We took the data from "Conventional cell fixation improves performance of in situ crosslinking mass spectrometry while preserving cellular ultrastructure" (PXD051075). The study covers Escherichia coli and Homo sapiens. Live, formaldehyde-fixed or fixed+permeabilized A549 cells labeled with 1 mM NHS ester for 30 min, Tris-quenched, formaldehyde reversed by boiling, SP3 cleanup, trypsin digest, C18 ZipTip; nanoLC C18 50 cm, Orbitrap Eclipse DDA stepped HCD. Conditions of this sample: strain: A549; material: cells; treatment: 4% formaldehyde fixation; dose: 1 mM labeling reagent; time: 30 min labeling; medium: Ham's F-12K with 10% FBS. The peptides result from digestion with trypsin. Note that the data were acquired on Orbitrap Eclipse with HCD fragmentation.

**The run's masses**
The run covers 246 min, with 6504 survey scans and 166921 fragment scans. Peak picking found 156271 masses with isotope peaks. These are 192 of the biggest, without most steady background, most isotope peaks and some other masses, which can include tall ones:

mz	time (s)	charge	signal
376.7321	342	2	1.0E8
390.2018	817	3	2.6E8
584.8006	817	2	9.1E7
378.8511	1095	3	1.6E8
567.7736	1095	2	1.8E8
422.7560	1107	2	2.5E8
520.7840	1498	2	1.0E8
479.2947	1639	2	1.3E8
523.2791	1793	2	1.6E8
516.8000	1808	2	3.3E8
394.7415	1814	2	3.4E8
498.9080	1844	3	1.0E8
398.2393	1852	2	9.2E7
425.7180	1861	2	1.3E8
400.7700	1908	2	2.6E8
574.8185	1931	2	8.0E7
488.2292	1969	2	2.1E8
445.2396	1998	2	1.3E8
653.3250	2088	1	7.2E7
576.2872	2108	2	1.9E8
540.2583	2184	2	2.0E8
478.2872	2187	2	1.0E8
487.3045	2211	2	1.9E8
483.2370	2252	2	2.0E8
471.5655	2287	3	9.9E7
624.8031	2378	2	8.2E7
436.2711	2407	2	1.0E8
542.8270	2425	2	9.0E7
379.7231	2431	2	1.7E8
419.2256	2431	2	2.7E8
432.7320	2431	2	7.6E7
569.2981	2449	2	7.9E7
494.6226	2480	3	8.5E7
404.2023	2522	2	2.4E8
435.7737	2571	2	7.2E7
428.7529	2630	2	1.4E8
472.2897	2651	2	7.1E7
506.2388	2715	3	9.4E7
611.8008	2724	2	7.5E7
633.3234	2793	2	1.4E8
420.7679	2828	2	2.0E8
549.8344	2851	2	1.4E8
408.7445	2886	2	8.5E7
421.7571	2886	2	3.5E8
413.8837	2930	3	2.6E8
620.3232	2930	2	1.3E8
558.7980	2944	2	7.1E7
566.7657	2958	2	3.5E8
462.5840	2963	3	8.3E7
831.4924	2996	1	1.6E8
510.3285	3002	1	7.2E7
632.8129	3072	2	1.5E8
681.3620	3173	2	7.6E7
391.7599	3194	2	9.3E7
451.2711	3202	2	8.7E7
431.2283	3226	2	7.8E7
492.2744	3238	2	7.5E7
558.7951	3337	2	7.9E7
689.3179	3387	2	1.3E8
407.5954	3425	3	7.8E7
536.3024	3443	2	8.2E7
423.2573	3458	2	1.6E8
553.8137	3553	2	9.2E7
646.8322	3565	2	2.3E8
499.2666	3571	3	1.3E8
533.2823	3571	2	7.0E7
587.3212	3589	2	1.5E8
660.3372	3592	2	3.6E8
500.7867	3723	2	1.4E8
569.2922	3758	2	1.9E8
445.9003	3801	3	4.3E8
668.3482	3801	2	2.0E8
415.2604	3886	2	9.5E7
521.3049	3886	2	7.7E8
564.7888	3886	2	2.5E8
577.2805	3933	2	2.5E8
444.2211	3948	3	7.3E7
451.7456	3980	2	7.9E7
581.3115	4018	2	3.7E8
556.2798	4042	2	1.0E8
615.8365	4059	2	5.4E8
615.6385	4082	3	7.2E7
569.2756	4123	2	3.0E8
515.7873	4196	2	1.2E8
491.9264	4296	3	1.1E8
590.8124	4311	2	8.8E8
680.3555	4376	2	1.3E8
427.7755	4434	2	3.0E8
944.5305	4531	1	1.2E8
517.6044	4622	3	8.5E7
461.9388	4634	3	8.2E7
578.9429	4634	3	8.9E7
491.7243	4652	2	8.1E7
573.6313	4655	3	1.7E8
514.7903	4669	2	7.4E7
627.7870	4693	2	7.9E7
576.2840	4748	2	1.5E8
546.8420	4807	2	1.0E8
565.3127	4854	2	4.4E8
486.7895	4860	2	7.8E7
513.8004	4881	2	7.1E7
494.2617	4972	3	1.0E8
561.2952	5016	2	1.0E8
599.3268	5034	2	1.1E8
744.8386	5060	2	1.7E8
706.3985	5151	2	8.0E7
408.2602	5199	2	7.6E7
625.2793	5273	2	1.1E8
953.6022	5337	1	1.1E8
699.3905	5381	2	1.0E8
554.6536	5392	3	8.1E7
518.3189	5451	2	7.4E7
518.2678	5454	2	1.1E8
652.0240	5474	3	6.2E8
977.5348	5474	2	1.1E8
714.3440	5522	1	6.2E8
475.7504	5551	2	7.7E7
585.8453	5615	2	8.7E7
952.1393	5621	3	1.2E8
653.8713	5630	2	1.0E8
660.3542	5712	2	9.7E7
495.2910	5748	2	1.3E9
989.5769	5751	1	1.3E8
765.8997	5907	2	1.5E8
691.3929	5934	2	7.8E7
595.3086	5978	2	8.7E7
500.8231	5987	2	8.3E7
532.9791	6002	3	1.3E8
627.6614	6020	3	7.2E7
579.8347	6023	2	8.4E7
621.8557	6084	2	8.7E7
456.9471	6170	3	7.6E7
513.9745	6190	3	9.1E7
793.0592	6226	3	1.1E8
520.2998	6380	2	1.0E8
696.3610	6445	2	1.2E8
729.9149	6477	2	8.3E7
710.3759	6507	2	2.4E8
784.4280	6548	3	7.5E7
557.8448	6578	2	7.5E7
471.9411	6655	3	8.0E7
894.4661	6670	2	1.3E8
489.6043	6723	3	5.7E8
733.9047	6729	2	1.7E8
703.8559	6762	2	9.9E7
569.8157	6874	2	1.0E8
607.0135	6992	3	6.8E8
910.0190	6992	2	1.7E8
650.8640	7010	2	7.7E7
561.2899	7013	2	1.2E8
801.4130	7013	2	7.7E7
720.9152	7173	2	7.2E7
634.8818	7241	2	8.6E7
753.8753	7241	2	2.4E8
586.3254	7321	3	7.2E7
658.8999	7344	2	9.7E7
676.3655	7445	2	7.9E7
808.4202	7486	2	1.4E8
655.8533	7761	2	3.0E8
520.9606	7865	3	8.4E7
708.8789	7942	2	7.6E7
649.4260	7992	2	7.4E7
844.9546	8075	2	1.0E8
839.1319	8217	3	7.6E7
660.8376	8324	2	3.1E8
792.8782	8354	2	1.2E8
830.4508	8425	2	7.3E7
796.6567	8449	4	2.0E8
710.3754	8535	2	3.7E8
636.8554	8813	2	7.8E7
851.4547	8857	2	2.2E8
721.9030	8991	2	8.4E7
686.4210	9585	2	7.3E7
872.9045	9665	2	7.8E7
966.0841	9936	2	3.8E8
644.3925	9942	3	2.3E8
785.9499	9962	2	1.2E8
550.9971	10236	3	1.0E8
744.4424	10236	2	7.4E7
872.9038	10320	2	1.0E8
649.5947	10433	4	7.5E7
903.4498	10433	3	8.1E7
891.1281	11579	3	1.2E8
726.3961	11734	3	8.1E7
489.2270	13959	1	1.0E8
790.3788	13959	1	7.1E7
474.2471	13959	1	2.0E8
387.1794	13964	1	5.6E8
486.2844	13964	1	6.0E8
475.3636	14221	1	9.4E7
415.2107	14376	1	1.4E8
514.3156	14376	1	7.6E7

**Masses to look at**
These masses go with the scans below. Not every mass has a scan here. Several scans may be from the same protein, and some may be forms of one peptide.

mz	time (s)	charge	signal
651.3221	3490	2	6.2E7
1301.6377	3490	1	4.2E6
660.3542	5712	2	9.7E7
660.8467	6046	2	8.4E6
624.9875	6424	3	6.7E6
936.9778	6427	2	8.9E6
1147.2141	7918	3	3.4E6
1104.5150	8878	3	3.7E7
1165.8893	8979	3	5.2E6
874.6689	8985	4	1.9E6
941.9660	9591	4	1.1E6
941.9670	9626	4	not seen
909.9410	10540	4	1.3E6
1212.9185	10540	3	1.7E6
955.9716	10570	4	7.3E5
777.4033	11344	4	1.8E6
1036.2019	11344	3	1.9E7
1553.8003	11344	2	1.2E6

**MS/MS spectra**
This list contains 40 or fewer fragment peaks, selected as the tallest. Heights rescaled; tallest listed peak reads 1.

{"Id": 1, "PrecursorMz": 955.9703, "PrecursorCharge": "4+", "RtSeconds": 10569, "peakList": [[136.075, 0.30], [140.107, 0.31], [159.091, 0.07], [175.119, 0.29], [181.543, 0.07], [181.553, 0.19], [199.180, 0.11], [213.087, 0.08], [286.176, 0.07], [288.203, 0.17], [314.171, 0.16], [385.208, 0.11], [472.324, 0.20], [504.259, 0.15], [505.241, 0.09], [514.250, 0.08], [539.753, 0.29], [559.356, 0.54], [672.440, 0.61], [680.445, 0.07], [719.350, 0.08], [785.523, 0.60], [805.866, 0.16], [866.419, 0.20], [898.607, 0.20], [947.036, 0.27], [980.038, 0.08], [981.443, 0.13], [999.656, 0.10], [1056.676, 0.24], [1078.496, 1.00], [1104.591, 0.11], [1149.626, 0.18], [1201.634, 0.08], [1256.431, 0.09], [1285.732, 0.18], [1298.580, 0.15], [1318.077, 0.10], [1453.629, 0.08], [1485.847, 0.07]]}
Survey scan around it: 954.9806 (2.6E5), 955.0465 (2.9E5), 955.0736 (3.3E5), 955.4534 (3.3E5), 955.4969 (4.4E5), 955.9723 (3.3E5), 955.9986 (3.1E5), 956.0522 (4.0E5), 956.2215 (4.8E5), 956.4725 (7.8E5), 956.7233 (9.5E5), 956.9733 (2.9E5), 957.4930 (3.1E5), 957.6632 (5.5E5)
Explained peaks:
y1 +R 175.119
y2 +I 288.203
y3 +K[Propionyl] 472.324
y4 +S 559.356
y5 +I 672.440
y6 +L 785.523
y7 +L 898.607
y8 +T 999.656
y9 +G 1056.676
b2 +K[Propionyl]E 314.171
b3 +A 385.208
b4 +E 514.250
b28-17^2 1453.629
a2 286.176
First choice: K[Propionyl]EAESC[Carbamidomethyl]DC[Carbamidomethyl]LQGFQLTHSLGGGTGSGMGTLLISK[Propionyl]IR (very weak, 15%) / K[Propionyl]EAESC[Carbamidomethyl]DC[Carbamidomethyl]LQGFQLTHSLGGGTGSGMGTLLLSK[Propionyl]IR (very weak, 15%) / [Propionyl]-KEAESC[Carbamidomethyl]DC[Carbamidomethyl]LQGFQLTHSLGGGTGSGMGTLLISK[Propionyl]IR (very weak, 5%) / something unlisted (moderate, 65%)

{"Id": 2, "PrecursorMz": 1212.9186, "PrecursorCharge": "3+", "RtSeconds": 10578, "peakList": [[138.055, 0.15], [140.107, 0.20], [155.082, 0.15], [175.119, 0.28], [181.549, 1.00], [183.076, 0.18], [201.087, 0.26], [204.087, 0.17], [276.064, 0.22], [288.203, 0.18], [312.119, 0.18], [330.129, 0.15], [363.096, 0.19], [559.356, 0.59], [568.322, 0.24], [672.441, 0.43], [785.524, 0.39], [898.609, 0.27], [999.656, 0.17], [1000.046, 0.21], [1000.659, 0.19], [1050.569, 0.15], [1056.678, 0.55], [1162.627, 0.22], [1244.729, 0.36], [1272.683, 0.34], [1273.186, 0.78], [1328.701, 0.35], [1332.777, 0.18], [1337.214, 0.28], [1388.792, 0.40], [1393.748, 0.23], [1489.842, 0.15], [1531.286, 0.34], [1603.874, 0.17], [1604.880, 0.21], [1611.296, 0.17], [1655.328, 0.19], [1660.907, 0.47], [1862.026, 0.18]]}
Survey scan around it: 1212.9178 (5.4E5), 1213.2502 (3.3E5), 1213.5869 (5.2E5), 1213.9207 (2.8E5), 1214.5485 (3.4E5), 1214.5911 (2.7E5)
Explained peaks:
y1 +R 175.119
y2 +I 288.203
y4 +SK[Propionyl] 559.356
y5 +I 672.441
y6 +L 785.524
y7 +L 898.609
y8 +T 999.656
y9 +G 1056.678
y11 +GM 1244.729
y13 +GS 1388.792
y14 +T 1489.842
y16 +GG 1603.874
y17 +G 1660.907
y25^2 1272.683
b2 +EA 201.087
b3 +E 330.129
b2-18 183.076
b3-18 312.119
int C[Carbamidomethyl]D 276.064
int SC[Carbamidomethyl]D 363.096
y8 isotope 1000.659
y25^2 isotope 1273.186
y16 isotope 1604.880
First choice: EAESC[Carbamidomethyl]DC[Carbamidomethyl]LQGFQLTHSLGGGTGSGMGTLLISK[Propionyl]IR (very weak, 20%) / EAESC[Carbamidomethyl]DC[Carbamidomethyl]LQGFQLTHSLGGGTGSGMGTLLLSK[Propionyl]IR (very weak, 20%) / something unlisted (weak, 60%)
Mass alone cannot separate the I and L versions.

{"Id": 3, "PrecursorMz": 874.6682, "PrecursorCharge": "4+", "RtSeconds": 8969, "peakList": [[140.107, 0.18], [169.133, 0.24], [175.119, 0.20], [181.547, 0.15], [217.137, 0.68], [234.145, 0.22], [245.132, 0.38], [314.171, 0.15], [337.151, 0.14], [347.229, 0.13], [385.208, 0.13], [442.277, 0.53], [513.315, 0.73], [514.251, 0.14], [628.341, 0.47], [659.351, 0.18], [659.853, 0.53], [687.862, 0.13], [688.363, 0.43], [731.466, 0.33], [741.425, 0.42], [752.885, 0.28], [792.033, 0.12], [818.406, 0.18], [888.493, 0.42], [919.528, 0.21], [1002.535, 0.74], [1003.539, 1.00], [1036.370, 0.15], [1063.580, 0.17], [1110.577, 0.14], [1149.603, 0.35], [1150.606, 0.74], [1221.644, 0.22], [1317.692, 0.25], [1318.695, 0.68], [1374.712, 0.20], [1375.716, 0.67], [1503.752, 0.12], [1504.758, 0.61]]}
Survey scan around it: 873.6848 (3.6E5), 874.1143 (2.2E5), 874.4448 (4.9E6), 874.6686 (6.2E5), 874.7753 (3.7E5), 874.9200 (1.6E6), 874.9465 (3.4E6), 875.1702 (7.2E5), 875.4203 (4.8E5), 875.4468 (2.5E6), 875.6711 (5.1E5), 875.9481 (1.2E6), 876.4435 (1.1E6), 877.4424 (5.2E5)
Explained peaks:
y2 +SK 234.145
y3 +I 347.229
y7 731.466
y9 +GM 919.528
y11 +GS 1063.580
y13 +GT 1221.644
b2 +K[Propionyl]E 314.171
b3 +A 385.208
b4 +E 514.251
b8 1036.370
y15-18 1317.692
y15-18^2 659.351
First choice: K[Propionyl]EAESC[Carbamidomethyl]DC[Carbamidomethyl]LQGFQLTHSLGGGTGSGMGTLLISK (very weak, 20%) / K[Propionyl]EAESC[Carbamidomethyl]DC[Carbamidomethyl]LQGFQLTHSLGGGTGSGMGTLLLSK (very weak, 20%) / something unlisted (weak, 60%)
Mass alone cannot separate the I and L versions.

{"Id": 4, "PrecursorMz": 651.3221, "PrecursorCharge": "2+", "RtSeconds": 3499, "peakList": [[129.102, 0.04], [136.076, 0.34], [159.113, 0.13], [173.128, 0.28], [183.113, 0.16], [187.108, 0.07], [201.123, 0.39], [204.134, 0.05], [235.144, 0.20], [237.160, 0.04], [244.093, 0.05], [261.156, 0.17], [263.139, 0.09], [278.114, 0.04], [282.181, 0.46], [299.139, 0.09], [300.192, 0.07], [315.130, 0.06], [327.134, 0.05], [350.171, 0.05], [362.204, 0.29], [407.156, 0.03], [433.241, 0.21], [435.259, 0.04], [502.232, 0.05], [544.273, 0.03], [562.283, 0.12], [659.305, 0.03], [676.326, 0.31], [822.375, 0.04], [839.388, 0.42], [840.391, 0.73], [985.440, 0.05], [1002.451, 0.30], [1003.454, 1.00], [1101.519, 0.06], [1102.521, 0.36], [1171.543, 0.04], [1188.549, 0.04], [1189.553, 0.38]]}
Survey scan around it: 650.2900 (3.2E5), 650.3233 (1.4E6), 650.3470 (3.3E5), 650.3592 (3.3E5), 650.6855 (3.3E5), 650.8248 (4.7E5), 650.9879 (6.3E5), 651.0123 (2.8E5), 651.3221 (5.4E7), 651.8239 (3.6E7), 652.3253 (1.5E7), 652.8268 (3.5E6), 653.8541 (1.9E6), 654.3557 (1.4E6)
Explained peaks:
y2 +GK 204.134
y3 +G 261.156
y4 +T 362.204
y5 +A 433.241
y6 +E 562.283
y7 +N 676.326
y8 +Y 839.388
y9 +Y 1002.451
y10 +V 1101.519
y11 +S 1188.549
b2 +IS 201.123
b3 +V 300.192
y1-18 129.102
y2-17 187.108
y6-18 544.273
y7-17 659.305
b2-18 183.113
b3-18 282.181
a2 173.128
int VY-28 235.144
int NE 244.093
int VY 263.139
int YN 278.114
int YY-28 299.139
int NEA 315.130
int YY 327.134
int SVY 350.171
int YNE 407.156
immonium Y 136.076
First choice: ISVYYNEATGGK (very strong, 99%)

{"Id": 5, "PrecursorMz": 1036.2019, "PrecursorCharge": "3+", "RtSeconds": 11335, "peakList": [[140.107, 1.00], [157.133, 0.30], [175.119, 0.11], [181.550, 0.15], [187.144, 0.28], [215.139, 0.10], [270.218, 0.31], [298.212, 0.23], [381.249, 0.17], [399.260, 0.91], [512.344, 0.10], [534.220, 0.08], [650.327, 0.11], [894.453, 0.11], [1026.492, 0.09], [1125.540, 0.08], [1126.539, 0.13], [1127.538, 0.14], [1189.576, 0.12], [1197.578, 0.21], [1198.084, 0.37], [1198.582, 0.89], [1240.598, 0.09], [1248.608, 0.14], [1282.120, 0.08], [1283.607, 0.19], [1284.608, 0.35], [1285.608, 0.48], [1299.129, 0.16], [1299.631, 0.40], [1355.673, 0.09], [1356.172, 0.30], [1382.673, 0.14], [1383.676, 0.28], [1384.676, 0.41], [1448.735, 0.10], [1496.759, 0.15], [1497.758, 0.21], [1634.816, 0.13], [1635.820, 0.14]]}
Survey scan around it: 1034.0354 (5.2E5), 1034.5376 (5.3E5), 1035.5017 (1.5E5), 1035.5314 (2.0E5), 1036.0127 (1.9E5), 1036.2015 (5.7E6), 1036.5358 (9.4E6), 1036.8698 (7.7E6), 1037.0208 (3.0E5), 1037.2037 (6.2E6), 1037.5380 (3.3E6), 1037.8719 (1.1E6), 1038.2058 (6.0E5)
Explained peaks:
y1 +R 175.119
y5 650.327
y10 1125.540
y12 +SA 1283.607
y13 +V 1382.673
b2 +TL 215.139
b3 +K[Propionyl] 399.260
b4 +L 512.344
b3-18 381.249
a2 187.144
int PTYGD 534.220
First choice: TLK[Propionyl]LTTPTYGDLNHLVSATMSGVTTC[Carbamidomethyl]LR (weak, 40%) / something unlisted (weak, 60%)

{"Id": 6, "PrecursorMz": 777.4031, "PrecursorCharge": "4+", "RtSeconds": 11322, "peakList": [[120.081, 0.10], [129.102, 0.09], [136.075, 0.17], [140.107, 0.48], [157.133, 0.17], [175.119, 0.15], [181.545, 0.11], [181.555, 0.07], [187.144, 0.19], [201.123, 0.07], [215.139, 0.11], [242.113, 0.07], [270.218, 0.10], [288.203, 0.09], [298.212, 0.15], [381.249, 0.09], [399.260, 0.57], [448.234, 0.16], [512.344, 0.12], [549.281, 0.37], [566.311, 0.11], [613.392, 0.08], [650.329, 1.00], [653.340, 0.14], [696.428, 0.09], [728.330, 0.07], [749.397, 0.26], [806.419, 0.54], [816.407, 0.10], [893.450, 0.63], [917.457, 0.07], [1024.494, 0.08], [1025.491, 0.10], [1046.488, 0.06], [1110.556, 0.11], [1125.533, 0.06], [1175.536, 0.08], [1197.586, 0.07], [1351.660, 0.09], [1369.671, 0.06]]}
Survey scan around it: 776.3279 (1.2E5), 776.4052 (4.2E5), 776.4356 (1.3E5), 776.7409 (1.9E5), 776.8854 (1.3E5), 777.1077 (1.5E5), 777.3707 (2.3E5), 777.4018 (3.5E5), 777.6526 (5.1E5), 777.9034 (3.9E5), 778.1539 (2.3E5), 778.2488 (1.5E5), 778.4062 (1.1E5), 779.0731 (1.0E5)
Explained peaks:
y1 +R 175.119
y2 +L 288.203
y3 +C[Carbamidomethyl] 448.234
y4 +T 549.281
y5 +T 650.329
y6 +V 749.397
y7 +G 806.419
y8 +S 893.450
y9 +M 1024.494
y10 +T 1125.533
b2 +TL 215.139
b3 +K[Propionyl] 399.260
b4 +L 512.344
b5 +T 613.392
b3-18 381.249
b6-18 696.428
a2 187.144
int VT 201.123
int LK[Propionyl]-28 270.218
int LK[Propionyl] 298.212
immonium Y 136.075
y9 isotope 1025.491
First choice: TLK[Propionyl]LTTPTYGDLNHLVSATMSGVTTC[Carbamidomethyl]LR (strong, 90%)

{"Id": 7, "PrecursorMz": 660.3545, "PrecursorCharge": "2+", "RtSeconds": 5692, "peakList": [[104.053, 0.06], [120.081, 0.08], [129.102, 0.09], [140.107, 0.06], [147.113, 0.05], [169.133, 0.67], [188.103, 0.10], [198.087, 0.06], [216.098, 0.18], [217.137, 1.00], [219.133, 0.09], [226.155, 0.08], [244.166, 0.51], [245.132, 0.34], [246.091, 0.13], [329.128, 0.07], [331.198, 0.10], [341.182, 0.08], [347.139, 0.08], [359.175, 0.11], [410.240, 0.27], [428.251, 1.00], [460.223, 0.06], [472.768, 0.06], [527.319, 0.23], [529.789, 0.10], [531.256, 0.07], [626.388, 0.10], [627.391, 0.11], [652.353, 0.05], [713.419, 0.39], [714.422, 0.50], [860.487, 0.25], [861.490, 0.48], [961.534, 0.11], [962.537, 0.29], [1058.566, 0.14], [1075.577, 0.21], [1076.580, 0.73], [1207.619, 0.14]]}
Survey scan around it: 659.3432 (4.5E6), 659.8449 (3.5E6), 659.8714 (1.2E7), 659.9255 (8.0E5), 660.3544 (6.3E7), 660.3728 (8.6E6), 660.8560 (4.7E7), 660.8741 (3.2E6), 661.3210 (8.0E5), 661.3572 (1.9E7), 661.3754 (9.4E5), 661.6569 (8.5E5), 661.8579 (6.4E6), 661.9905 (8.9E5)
Explained peaks:
y1 +K 147.113
y2 +P 244.166
y3 +S 331.198
y4 +P 428.251
y5 +V 527.319
y6 +V 626.388
y7 +S 713.419
y8 +F 860.487
y9 +T 961.534
y10 +N 1075.577
b2 +IM 245.132
b3 +N 359.175
b4 +T 460.223
y1-18 129.102
y2-18 226.155
y4-18 410.240
a2 217.137
int NT-28 188.103
int NT-18 198.087
int NT 216.098
int MN 246.091
int MNT-18 329.128
int MNT 347.139
immonium M 104.053
immonium F 120.081
First choice: IMNTFSVVPSPK (very strong, 99%)

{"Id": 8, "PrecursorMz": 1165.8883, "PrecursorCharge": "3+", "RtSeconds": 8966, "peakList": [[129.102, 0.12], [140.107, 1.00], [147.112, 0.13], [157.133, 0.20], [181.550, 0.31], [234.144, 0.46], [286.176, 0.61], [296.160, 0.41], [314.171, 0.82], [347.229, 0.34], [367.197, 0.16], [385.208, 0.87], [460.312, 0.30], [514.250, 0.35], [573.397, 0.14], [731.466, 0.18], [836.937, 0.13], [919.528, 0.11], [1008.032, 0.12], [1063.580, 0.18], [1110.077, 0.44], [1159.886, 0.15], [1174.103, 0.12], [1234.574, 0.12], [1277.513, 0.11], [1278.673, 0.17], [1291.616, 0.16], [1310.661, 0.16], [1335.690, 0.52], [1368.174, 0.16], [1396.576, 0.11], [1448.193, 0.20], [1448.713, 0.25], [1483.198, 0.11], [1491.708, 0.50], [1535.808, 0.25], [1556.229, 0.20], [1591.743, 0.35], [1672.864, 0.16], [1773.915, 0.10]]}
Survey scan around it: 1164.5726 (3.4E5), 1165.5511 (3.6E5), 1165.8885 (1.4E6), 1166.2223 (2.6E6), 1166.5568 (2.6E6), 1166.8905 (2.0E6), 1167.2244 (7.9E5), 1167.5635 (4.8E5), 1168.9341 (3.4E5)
Explained peaks:
y1 +K 147.112
y2 +S 234.144
y3 +I 347.229
y4 +L 460.312
y5 +L 573.397
y7 +GT 731.466
y9 +GM 919.528
y11 +GS 1063.580
y14 +GGT 1278.673
y15 +G 1335.690
y17 +SL 1535.808
y18 +H 1672.864
y18^2 836.937
y19 +T 1773.915
y21^2 +QL 1008.032
y23^2 +GF 1110.077
y24^2 +Q 1174.103
y26^2 +C[Carbamidomethyl]L 1310.661
y27^2 +D 1368.174
y28^2 +C[Carbamidomethyl] 1448.193
y29^2 +S 1491.708
y30^2 +E 1556.229
y31^2 +A 1591.743
b2 +K[Propionyl]E 314.171
b3 +A 385.208
b4 +E 514.250
b10 1277.513
y1-18 129.102
y29-17^2 1483.198
b2-18 296.160
b3-18 367.197
a1 157.133
a2 286.176
precursor-18^3 1159.886
First choice: K[Propionyl]EAESC[Carbamidomethyl]DC[Carbamidomethyl]LQGFQLTHSLGGGTGSGMGTLLISK (weak, 45%) / K[Propionyl]EAESC[Carbamidomethyl]DC[Carbamidomethyl]LQGFQLTHSLGGGTGSGMGTLLLSK (weak, 45%)
Mass alone cannot separate the I and L versions.

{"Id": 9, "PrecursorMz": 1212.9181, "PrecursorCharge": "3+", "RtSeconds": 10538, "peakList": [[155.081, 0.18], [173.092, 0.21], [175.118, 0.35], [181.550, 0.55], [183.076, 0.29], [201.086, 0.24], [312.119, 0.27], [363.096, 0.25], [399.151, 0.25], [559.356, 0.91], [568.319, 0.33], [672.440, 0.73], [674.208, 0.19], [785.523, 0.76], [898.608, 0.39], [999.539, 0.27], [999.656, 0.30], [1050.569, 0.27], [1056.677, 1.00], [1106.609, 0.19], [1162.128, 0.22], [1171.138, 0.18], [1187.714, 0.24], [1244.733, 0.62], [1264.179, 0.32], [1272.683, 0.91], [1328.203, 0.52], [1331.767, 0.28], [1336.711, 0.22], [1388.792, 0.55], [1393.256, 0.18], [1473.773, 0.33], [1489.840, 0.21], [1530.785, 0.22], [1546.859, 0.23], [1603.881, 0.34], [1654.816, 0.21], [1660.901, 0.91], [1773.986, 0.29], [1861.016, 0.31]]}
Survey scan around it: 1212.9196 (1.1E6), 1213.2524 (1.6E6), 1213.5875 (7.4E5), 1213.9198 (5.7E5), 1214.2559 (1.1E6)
Explained peaks:
y1 +R 175.118
y4 +SK[Propionyl]I 559.356
y5 +I 672.440
y6 +L 785.523
y7 +L 898.608
y8 +T 999.656
y9 +G 1056.677
y10 +M 1187.714
y11 +G 1244.733
y12 +S 1331.767
y13 +G 1388.792
y14 +T 1489.840
y15 +G 1546.859
y16 +G 1603.881
y17 +G 1660.901
y18 +L 1773.986
y19 +S 1861.016
y20^2 +H 999.539
y22^2 +LT 1106.609
y25^2 +GFQ 1272.683
y26^2 +Q 1336.711
y27^2 +L 1393.256
y29^2 +DC[Carbamidomethyl] 1530.785
b2 +EA 201.086
y23-17^2 1162.128
y25-17^2 1264.179
y26-17^2 1328.203
b2-18 183.076
b3-18 312.119
b4-18 399.151
b6-18 674.208
a2 173.092
int SC[Carbamidomethyl]D 363.096
First choice: EAESC[Carbamidomethyl]DC[Carbamidomethyl]LQGFQLTHSLGGGTGSGMGTLLISK[Propionyl]IR (weak, 45%) / EAESC[Carbamidomethyl]DC[Carbamidomethyl]LQGFQLTHSLGGGTGSGMGTLLLSK[Propionyl]IR (weak, 45%)
Mass alone cannot separate the I and L versions.

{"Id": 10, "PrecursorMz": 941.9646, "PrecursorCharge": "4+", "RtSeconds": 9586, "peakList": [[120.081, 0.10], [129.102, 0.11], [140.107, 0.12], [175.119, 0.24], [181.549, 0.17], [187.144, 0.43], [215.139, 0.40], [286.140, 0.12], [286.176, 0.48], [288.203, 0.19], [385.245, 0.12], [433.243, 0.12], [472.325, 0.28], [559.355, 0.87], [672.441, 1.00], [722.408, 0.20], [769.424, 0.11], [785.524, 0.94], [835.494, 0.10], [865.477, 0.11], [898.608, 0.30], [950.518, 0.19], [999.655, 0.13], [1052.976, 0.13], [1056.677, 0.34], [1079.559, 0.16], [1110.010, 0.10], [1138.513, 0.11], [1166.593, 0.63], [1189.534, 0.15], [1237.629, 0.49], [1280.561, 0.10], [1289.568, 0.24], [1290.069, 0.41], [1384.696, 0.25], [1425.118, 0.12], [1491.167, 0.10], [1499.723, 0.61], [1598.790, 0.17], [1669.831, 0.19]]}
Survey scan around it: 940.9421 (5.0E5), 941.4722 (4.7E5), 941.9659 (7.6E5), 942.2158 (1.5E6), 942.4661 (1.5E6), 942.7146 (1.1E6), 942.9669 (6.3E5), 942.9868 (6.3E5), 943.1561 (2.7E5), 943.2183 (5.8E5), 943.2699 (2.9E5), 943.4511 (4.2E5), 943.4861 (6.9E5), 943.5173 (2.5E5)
Explained peaks:
y1 +R 175.119
y2 +I 288.203
y3 +K[Propionyl] 472.325
y4 +S 559.355
y5 +I 672.441
y6 +L 785.524
y7 +L 898.608
y8 +T 999.655
y9 +G 1056.677
b18^2 1052.976
b21^2 +GGG 1138.513
b25^2 1289.568
b25-18^2 1280.561
b28-18^2 1425.118
int LT-28 187.144
int LT 215.139
int ISK[Propionyl] 385.245
immonium F 120.081
b25^2 isotope 1290.069
First choice: KEAESC[Carbamidomethyl]DC[Carbamidomethyl]LQGFQLTHSLGGGTGSGMGTLLISK[Propionyl]IR (very weak, 20%) / KEAESC[Carbamidomethyl]DC[Carbamidomethyl]LQGFQLTHSLGGGTGSGMGTLLLSK[Propionyl]IR (very weak, 20%) / something unlisted (weak, 60%)
Mass alone cannot separate the I and L versions.

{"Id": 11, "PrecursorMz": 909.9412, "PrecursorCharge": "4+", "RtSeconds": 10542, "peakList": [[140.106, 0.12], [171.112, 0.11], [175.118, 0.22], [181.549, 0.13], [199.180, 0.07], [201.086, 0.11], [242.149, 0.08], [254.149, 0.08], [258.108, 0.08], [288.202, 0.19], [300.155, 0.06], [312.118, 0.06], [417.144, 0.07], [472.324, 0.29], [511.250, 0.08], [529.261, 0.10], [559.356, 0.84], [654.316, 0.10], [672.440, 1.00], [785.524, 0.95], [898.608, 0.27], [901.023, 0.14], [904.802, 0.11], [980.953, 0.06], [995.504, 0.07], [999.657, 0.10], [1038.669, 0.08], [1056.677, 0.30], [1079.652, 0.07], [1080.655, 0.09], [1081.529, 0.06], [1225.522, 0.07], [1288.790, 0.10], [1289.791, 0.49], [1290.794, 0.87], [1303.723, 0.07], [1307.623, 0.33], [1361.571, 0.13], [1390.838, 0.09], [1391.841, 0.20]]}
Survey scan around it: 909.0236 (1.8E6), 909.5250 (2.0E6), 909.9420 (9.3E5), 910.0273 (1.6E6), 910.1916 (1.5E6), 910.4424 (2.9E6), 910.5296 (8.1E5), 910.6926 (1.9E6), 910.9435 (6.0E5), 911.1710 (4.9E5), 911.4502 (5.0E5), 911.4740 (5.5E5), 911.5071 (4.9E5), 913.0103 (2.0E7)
Explained peaks:
y1 +R 175.118
y2 +I 288.202
y3 +K[Propionyl] 472.324
y4 +S 559.356
y5 +I 672.440
y6 +L 785.524
y7 +L 898.608
y8 +T 999.657
y9 +G 1056.677
b2 +EA 201.086
b24^2 1225.522
y9-18 1038.669
b3-18 312.118
b27-17^2 1361.571
int LG 171.112
int LQ 242.149
First choice: EAESC[Carbamidomethyl]DC[Carbamidomethyl]LQGFQLTHSLGGGTGSGMGTLLISK[Propionyl]IR (very weak, 20%) / EAESC[Carbamidomethyl]DC[Carbamidomethyl]LQGFQLTHSLGGGTGSGMGTLLLSK[Propionyl]IR (very weak, 20%) / something unlisted (weak, 60%)
Mass alone cannot separate the I and L versions.

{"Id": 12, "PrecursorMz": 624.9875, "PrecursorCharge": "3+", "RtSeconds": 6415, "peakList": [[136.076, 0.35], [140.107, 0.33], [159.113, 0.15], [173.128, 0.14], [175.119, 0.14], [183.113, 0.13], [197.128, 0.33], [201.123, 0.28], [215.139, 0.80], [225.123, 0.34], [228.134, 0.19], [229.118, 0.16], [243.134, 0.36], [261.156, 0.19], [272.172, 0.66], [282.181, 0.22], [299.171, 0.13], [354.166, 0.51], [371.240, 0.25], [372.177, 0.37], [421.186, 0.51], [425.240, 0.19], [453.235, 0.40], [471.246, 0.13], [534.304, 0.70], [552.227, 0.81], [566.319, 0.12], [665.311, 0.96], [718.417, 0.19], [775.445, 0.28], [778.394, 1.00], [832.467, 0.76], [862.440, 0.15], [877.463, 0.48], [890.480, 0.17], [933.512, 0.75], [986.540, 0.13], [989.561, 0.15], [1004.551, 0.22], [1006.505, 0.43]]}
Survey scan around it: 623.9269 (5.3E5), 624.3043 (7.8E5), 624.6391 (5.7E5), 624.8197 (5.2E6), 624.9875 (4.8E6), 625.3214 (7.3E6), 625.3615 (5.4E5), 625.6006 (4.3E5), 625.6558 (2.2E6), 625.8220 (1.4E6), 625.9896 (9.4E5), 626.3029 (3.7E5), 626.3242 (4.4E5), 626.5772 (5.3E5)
Relative to scan 4, the neutral mass is about 571.31 Da heavier. Recurring here: that scan's b2. Moved by the same mass: scan 4's y2 to 775.445 (y6 here), y3 to 832.467 (y7 here), y4 to 933.512 (y8 here), y5 to 1004.551 (y9 here).
Explained peaks:
y1 +R 175.119
y2 +P 272.172
y3 +V 371.240
y4 +Y 534.304
y6 +GK[Propionyl] 775.445
y7 +G 832.467
y8 +T 933.512
y9 +A 1004.551
b2 +IS 201.123
y9-18 986.540
b2-18 183.113
b3-18 282.181
a2 173.128
int VP 197.128
int GGK[Propionyl] 299.171
immonium Y 136.076
First choice: ISVYYNEATGGK[Propionyl]YVPR (strong, 90%)

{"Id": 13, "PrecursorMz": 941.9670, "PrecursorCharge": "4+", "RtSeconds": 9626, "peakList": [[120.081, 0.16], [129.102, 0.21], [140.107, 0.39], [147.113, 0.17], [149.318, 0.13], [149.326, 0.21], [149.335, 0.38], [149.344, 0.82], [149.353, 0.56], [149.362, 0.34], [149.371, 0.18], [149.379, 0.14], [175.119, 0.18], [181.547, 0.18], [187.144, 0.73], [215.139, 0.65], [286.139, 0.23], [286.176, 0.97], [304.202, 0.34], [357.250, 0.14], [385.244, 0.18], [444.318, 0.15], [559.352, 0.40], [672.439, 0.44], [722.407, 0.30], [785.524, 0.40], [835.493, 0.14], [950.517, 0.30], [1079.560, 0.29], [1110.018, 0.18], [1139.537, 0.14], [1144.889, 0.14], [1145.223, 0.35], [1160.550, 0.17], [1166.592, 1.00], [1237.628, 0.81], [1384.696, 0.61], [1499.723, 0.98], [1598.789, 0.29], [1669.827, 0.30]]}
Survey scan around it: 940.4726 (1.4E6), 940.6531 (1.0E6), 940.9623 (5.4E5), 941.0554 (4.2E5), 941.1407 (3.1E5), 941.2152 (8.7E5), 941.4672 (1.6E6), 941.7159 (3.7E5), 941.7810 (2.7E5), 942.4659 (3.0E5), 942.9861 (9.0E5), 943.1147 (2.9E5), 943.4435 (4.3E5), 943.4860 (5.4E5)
Explained peaks:
y1 +R 175.119
y4 +SK[Propionyl]I 559.352
y5 +I 672.439
y6 +L 785.524
immonium F 120.081
First choice: KEAESC[Carbamidomethyl]DC[Carbamidomethyl]LQGFQLTHSLGGGTGSGMGTLLISK[Propionyl]IR (very weak, 20%) / KEAESC[Carbamidomethyl]DC[Carbamidomethyl]LQGFQLTHSLGGGTGSGMGTLLLSK[Propionyl]IR (very weak, 20%) / something unlisted (weak, 60%)
Mass alone cannot separate the I and L versions.

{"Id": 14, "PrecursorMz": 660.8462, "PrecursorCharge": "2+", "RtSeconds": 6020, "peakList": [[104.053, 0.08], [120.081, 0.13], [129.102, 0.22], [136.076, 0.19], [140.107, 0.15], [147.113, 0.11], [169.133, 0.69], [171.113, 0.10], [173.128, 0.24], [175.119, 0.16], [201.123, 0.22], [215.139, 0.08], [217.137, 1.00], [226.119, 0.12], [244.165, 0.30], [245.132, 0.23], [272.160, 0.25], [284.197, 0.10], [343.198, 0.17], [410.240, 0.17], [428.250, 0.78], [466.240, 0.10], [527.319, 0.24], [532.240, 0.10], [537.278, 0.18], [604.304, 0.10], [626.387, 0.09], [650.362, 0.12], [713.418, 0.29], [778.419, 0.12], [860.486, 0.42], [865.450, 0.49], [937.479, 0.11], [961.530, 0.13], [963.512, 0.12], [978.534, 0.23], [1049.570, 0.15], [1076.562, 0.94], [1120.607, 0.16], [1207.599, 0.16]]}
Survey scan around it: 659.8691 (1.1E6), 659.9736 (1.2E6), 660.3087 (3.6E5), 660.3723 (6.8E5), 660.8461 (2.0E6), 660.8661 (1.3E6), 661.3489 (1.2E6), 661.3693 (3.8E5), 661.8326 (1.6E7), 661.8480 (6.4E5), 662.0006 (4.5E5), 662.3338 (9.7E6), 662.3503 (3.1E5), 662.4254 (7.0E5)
Against scan 7, the neutral mass is about 0.98 Da heavier. Recurring here: scan 7's y1, y2, y4, y5, y6, y7, y8 and y9. Shifted by that mass: scan 7's y10 to 1076.562.
Explained peaks:
y1 +K 147.113
y2 +P 244.165
y4 +PS 428.250
y5 +V 527.319
y6 +V 626.387
y7 +S 713.418
y8 +F 860.486
y9 +T 961.530
y10 +N[Deamidated] 1076.562
y11 +M 1207.599
y11^2 604.304
b2 +IM 245.132
y1-18 129.102
y4-18 410.240
a2 217.137
immonium M 104.053
immonium F 120.081
First choice: IMN[Deamidated]TFSVVPSPK (very strong, 99%)

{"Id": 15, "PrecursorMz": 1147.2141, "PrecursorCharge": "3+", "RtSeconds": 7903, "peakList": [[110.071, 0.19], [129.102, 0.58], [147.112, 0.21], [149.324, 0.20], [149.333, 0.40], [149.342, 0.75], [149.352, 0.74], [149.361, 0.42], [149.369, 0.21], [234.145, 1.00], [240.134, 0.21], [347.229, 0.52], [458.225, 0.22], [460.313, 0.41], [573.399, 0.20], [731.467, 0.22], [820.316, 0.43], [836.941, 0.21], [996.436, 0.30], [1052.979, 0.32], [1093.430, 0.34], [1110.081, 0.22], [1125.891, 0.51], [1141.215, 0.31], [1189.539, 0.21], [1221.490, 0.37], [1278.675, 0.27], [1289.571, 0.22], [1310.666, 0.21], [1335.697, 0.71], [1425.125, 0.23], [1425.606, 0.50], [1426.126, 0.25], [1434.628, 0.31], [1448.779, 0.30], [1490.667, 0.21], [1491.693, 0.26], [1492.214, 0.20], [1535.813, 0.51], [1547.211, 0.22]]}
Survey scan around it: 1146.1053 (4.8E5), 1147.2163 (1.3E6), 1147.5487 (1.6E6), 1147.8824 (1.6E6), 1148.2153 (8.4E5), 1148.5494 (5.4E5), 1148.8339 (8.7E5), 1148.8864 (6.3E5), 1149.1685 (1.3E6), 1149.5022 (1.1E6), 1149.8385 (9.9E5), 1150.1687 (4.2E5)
Explained peaks:
y1 +K 147.112
y2 +S 234.145
y3 +I 347.229
y4 +L 460.313
y5 +L 573.399
y7 +GT 731.467
y14 1278.675
y15 +G 1335.697
y16 +L 1448.779
y17 +S 1535.813
y18^2 +H 836.941
y23^2 1110.081
y26^2 +C[Carbamidomethyl]LQ 1310.666
b4 458.225
b7 +SC[Carbamidomethyl]D 820.316
b9 +C[Carbamidomethyl]L 1093.430
b10 +Q 1221.490
b17^2 996.436
b18^2 +L 1052.979
b25^2 1289.571
b29^2 1490.667
b30^2 +L 1547.211
y1-18 129.102
b2-18 240.134
b28-18^2 1425.125
precursor-18^3 1141.215
immonium H 110.071
First choice: KEAESC[Carbamidomethyl]DC[Carbamidomethyl]LQGFQLTHSLGGGTGSGMGTLLISK (moderate, 70%) / KEAESC[Carbamidomethyl]DC[Carbamidomethyl]LQGFQLTHSLGGGTGSGMGTLLLSK (very weak, 30%)
Mass alone cannot separate the I and L versions.

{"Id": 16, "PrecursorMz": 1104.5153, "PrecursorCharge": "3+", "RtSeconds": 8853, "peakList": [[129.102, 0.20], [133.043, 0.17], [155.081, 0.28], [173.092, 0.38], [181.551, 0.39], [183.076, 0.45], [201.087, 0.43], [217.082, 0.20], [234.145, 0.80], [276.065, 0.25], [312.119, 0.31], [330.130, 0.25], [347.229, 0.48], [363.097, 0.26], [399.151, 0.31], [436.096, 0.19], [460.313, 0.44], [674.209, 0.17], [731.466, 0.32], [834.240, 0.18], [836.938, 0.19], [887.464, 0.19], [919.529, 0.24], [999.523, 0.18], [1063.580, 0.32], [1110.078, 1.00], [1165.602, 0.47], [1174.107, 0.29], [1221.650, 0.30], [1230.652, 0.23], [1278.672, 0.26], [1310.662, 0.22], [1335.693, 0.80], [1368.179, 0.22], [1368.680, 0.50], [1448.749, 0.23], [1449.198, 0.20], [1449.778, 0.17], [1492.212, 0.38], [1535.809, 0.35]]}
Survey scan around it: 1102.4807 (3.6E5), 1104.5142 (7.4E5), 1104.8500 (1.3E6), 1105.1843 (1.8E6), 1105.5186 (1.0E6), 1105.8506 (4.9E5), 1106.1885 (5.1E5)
Explained peaks:
y2 +SK 234.145
y3 +I 347.229
y4 +L 460.313
y7 +GTL 731.466
y9 +GM 919.529
y11 +GS 1063.580
y13 +GT 1221.650
y14 +G 1278.672
y15 +G 1335.693
y17 +SL 1535.809
y18^2 +H 836.938
y19^2 +T 887.464
y23^2 1110.078
y24^2 +Q 1174.107
y25^2 +L 1230.652
y26^2 +C[Carbamidomethyl] 1310.662
y27^2 +D 1368.179
b2 +EA 201.087
b3 +E 330.130
y1-18 129.102
y21-17^2 999.523
y24-17^2 1165.602
b2-18 183.076
b3-18 312.119
b4-18 399.151
b6-18 674.209
b7-18 834.240
a2 173.092
int ES 217.082
int C[Carbamidomethyl]D 276.065
int SC[Carbamidomethyl]D 363.097
int C[Carbamidomethyl]DC[Carbamidomethyl] 436.096
immonium C(cam) 133.043
y27^2 isotope 1368.680
First choice: EAESC[Carbamidomethyl]DC[Carbamidomethyl]LQGFQLTHSLGGGTGSGMGTLLISK (moderate, 70%) / EAESC[Carbamidomethyl]DC[Carbamidomethyl]LQGFQLTHSLGGGTGSGMGTLLLSK (very weak, 30%)
Mass alone cannot separate the I and L versions.

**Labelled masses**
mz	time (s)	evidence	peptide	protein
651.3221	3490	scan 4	ISVYYNEATGGK	TUBB
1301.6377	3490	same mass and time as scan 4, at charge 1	ISVYYNEATGGK	TUBB
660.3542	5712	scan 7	IMNTFSVVPSPK	TUBB (or a close relative)
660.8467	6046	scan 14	IMN[Deamidated]TFSVVPSPK	TUBB (or a close relative)
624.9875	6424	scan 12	ISVYYNEATGGK[Propionyl]YVPR	TUBB
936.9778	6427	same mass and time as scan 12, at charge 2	ISVYYNEATGGK[Propionyl]YVPR	TUBB
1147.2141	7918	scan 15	KEAESC[Carbamidomethyl]DC[Carbamidomethyl]LQGFQLTHSLGGGTGSGMGTLLISK (I or L uncertain)	TUBB (or a close relative)
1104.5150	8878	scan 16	EAESC[Carbamidomethyl]DC[Carbamidomethyl]LQGFQLTHSLGGGTGSGMGTLLISK (I or L uncertain)	TUBB (or a close relative)
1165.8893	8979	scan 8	K[Propionyl]EAESC[Carbamidomethyl]DC[Carbamidomethyl]LQGFQLTHSLGGGTGSGMGTLLISK (I or L uncertain)	TUBB (or a close relative)
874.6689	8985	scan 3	K[Propionyl]EAESC[Carbamidomethyl]DC[Carbamidomethyl]LQGFQLTHSLGGGTGSGMGTLLISK (only a guess)	TUBB (or a close relative), if the peptide is right
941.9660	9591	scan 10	KEAESC[Carbamidomethyl]DC[Carbamidomethyl]LQGFQLTHSLGGGTGSGMGTLLISK[Propionyl]IR (only a guess)	TUBB (or a close relative), if the peptide is right
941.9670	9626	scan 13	KEAESC[Carbamidomethyl]DC[Carbamidomethyl]LQGFQLTHSLGGGTGSGMGTLLISK[Propionyl]IR (only a guess)	TUBB (or a close relative), if the peptide is right
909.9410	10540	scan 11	EAESC[Carbamidomethyl]DC[Carbamidomethyl]LQGFQLTHSLGGGTGSGMGTLLISK[Propionyl]IR (only a guess)	TUBB (or a close relative), if the peptide is right
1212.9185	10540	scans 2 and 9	EAESC[Carbamidomethyl]DC[Carbamidomethyl]LQGFQLTHSLGGGTGSGMGTLLISK[Propionyl]IR (I or L uncertain)	TUBB (or a close relative)
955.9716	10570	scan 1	K[Propionyl]EAESC[Carbamidomethyl]DC[Carbamidomethyl]LQGFQLTHSLGGGTGSGMGTLLISK[Propionyl]IR (only a guess)	TUBB (or a close relative), if the peptide is right
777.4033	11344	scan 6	TLK[Propionyl]LTTPTYGDLNHLVSATMSGVTTC[Carbamidomethyl]LR	TUBB (or a close relative)
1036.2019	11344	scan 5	TLK[Propionyl]LTTPTYGDLNHLVSATMSGVTTC[Carbamidomethyl]LR (only a guess)	TUBB (or a close relative), if the peptide is right
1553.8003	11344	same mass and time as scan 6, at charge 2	TLK[Propionyl]LTTPTYGDLNHLVSATMSGVTTC[Carbamidomethyl]LR	TUBB (or a close relative)

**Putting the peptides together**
- Scans 4, 6, 7, 8, 9, 12, 14, 15 and 16: 7 peptides of Tubulin beta chain (TUBB, P07437). These scans cover residues 47-62, 122-156, 163-174 and 214-241 of its 444 residues. 5 of the peptides could also come from a close relative. Scans 1, 2, 3, 5, 10, 11 and 13 may belong here too.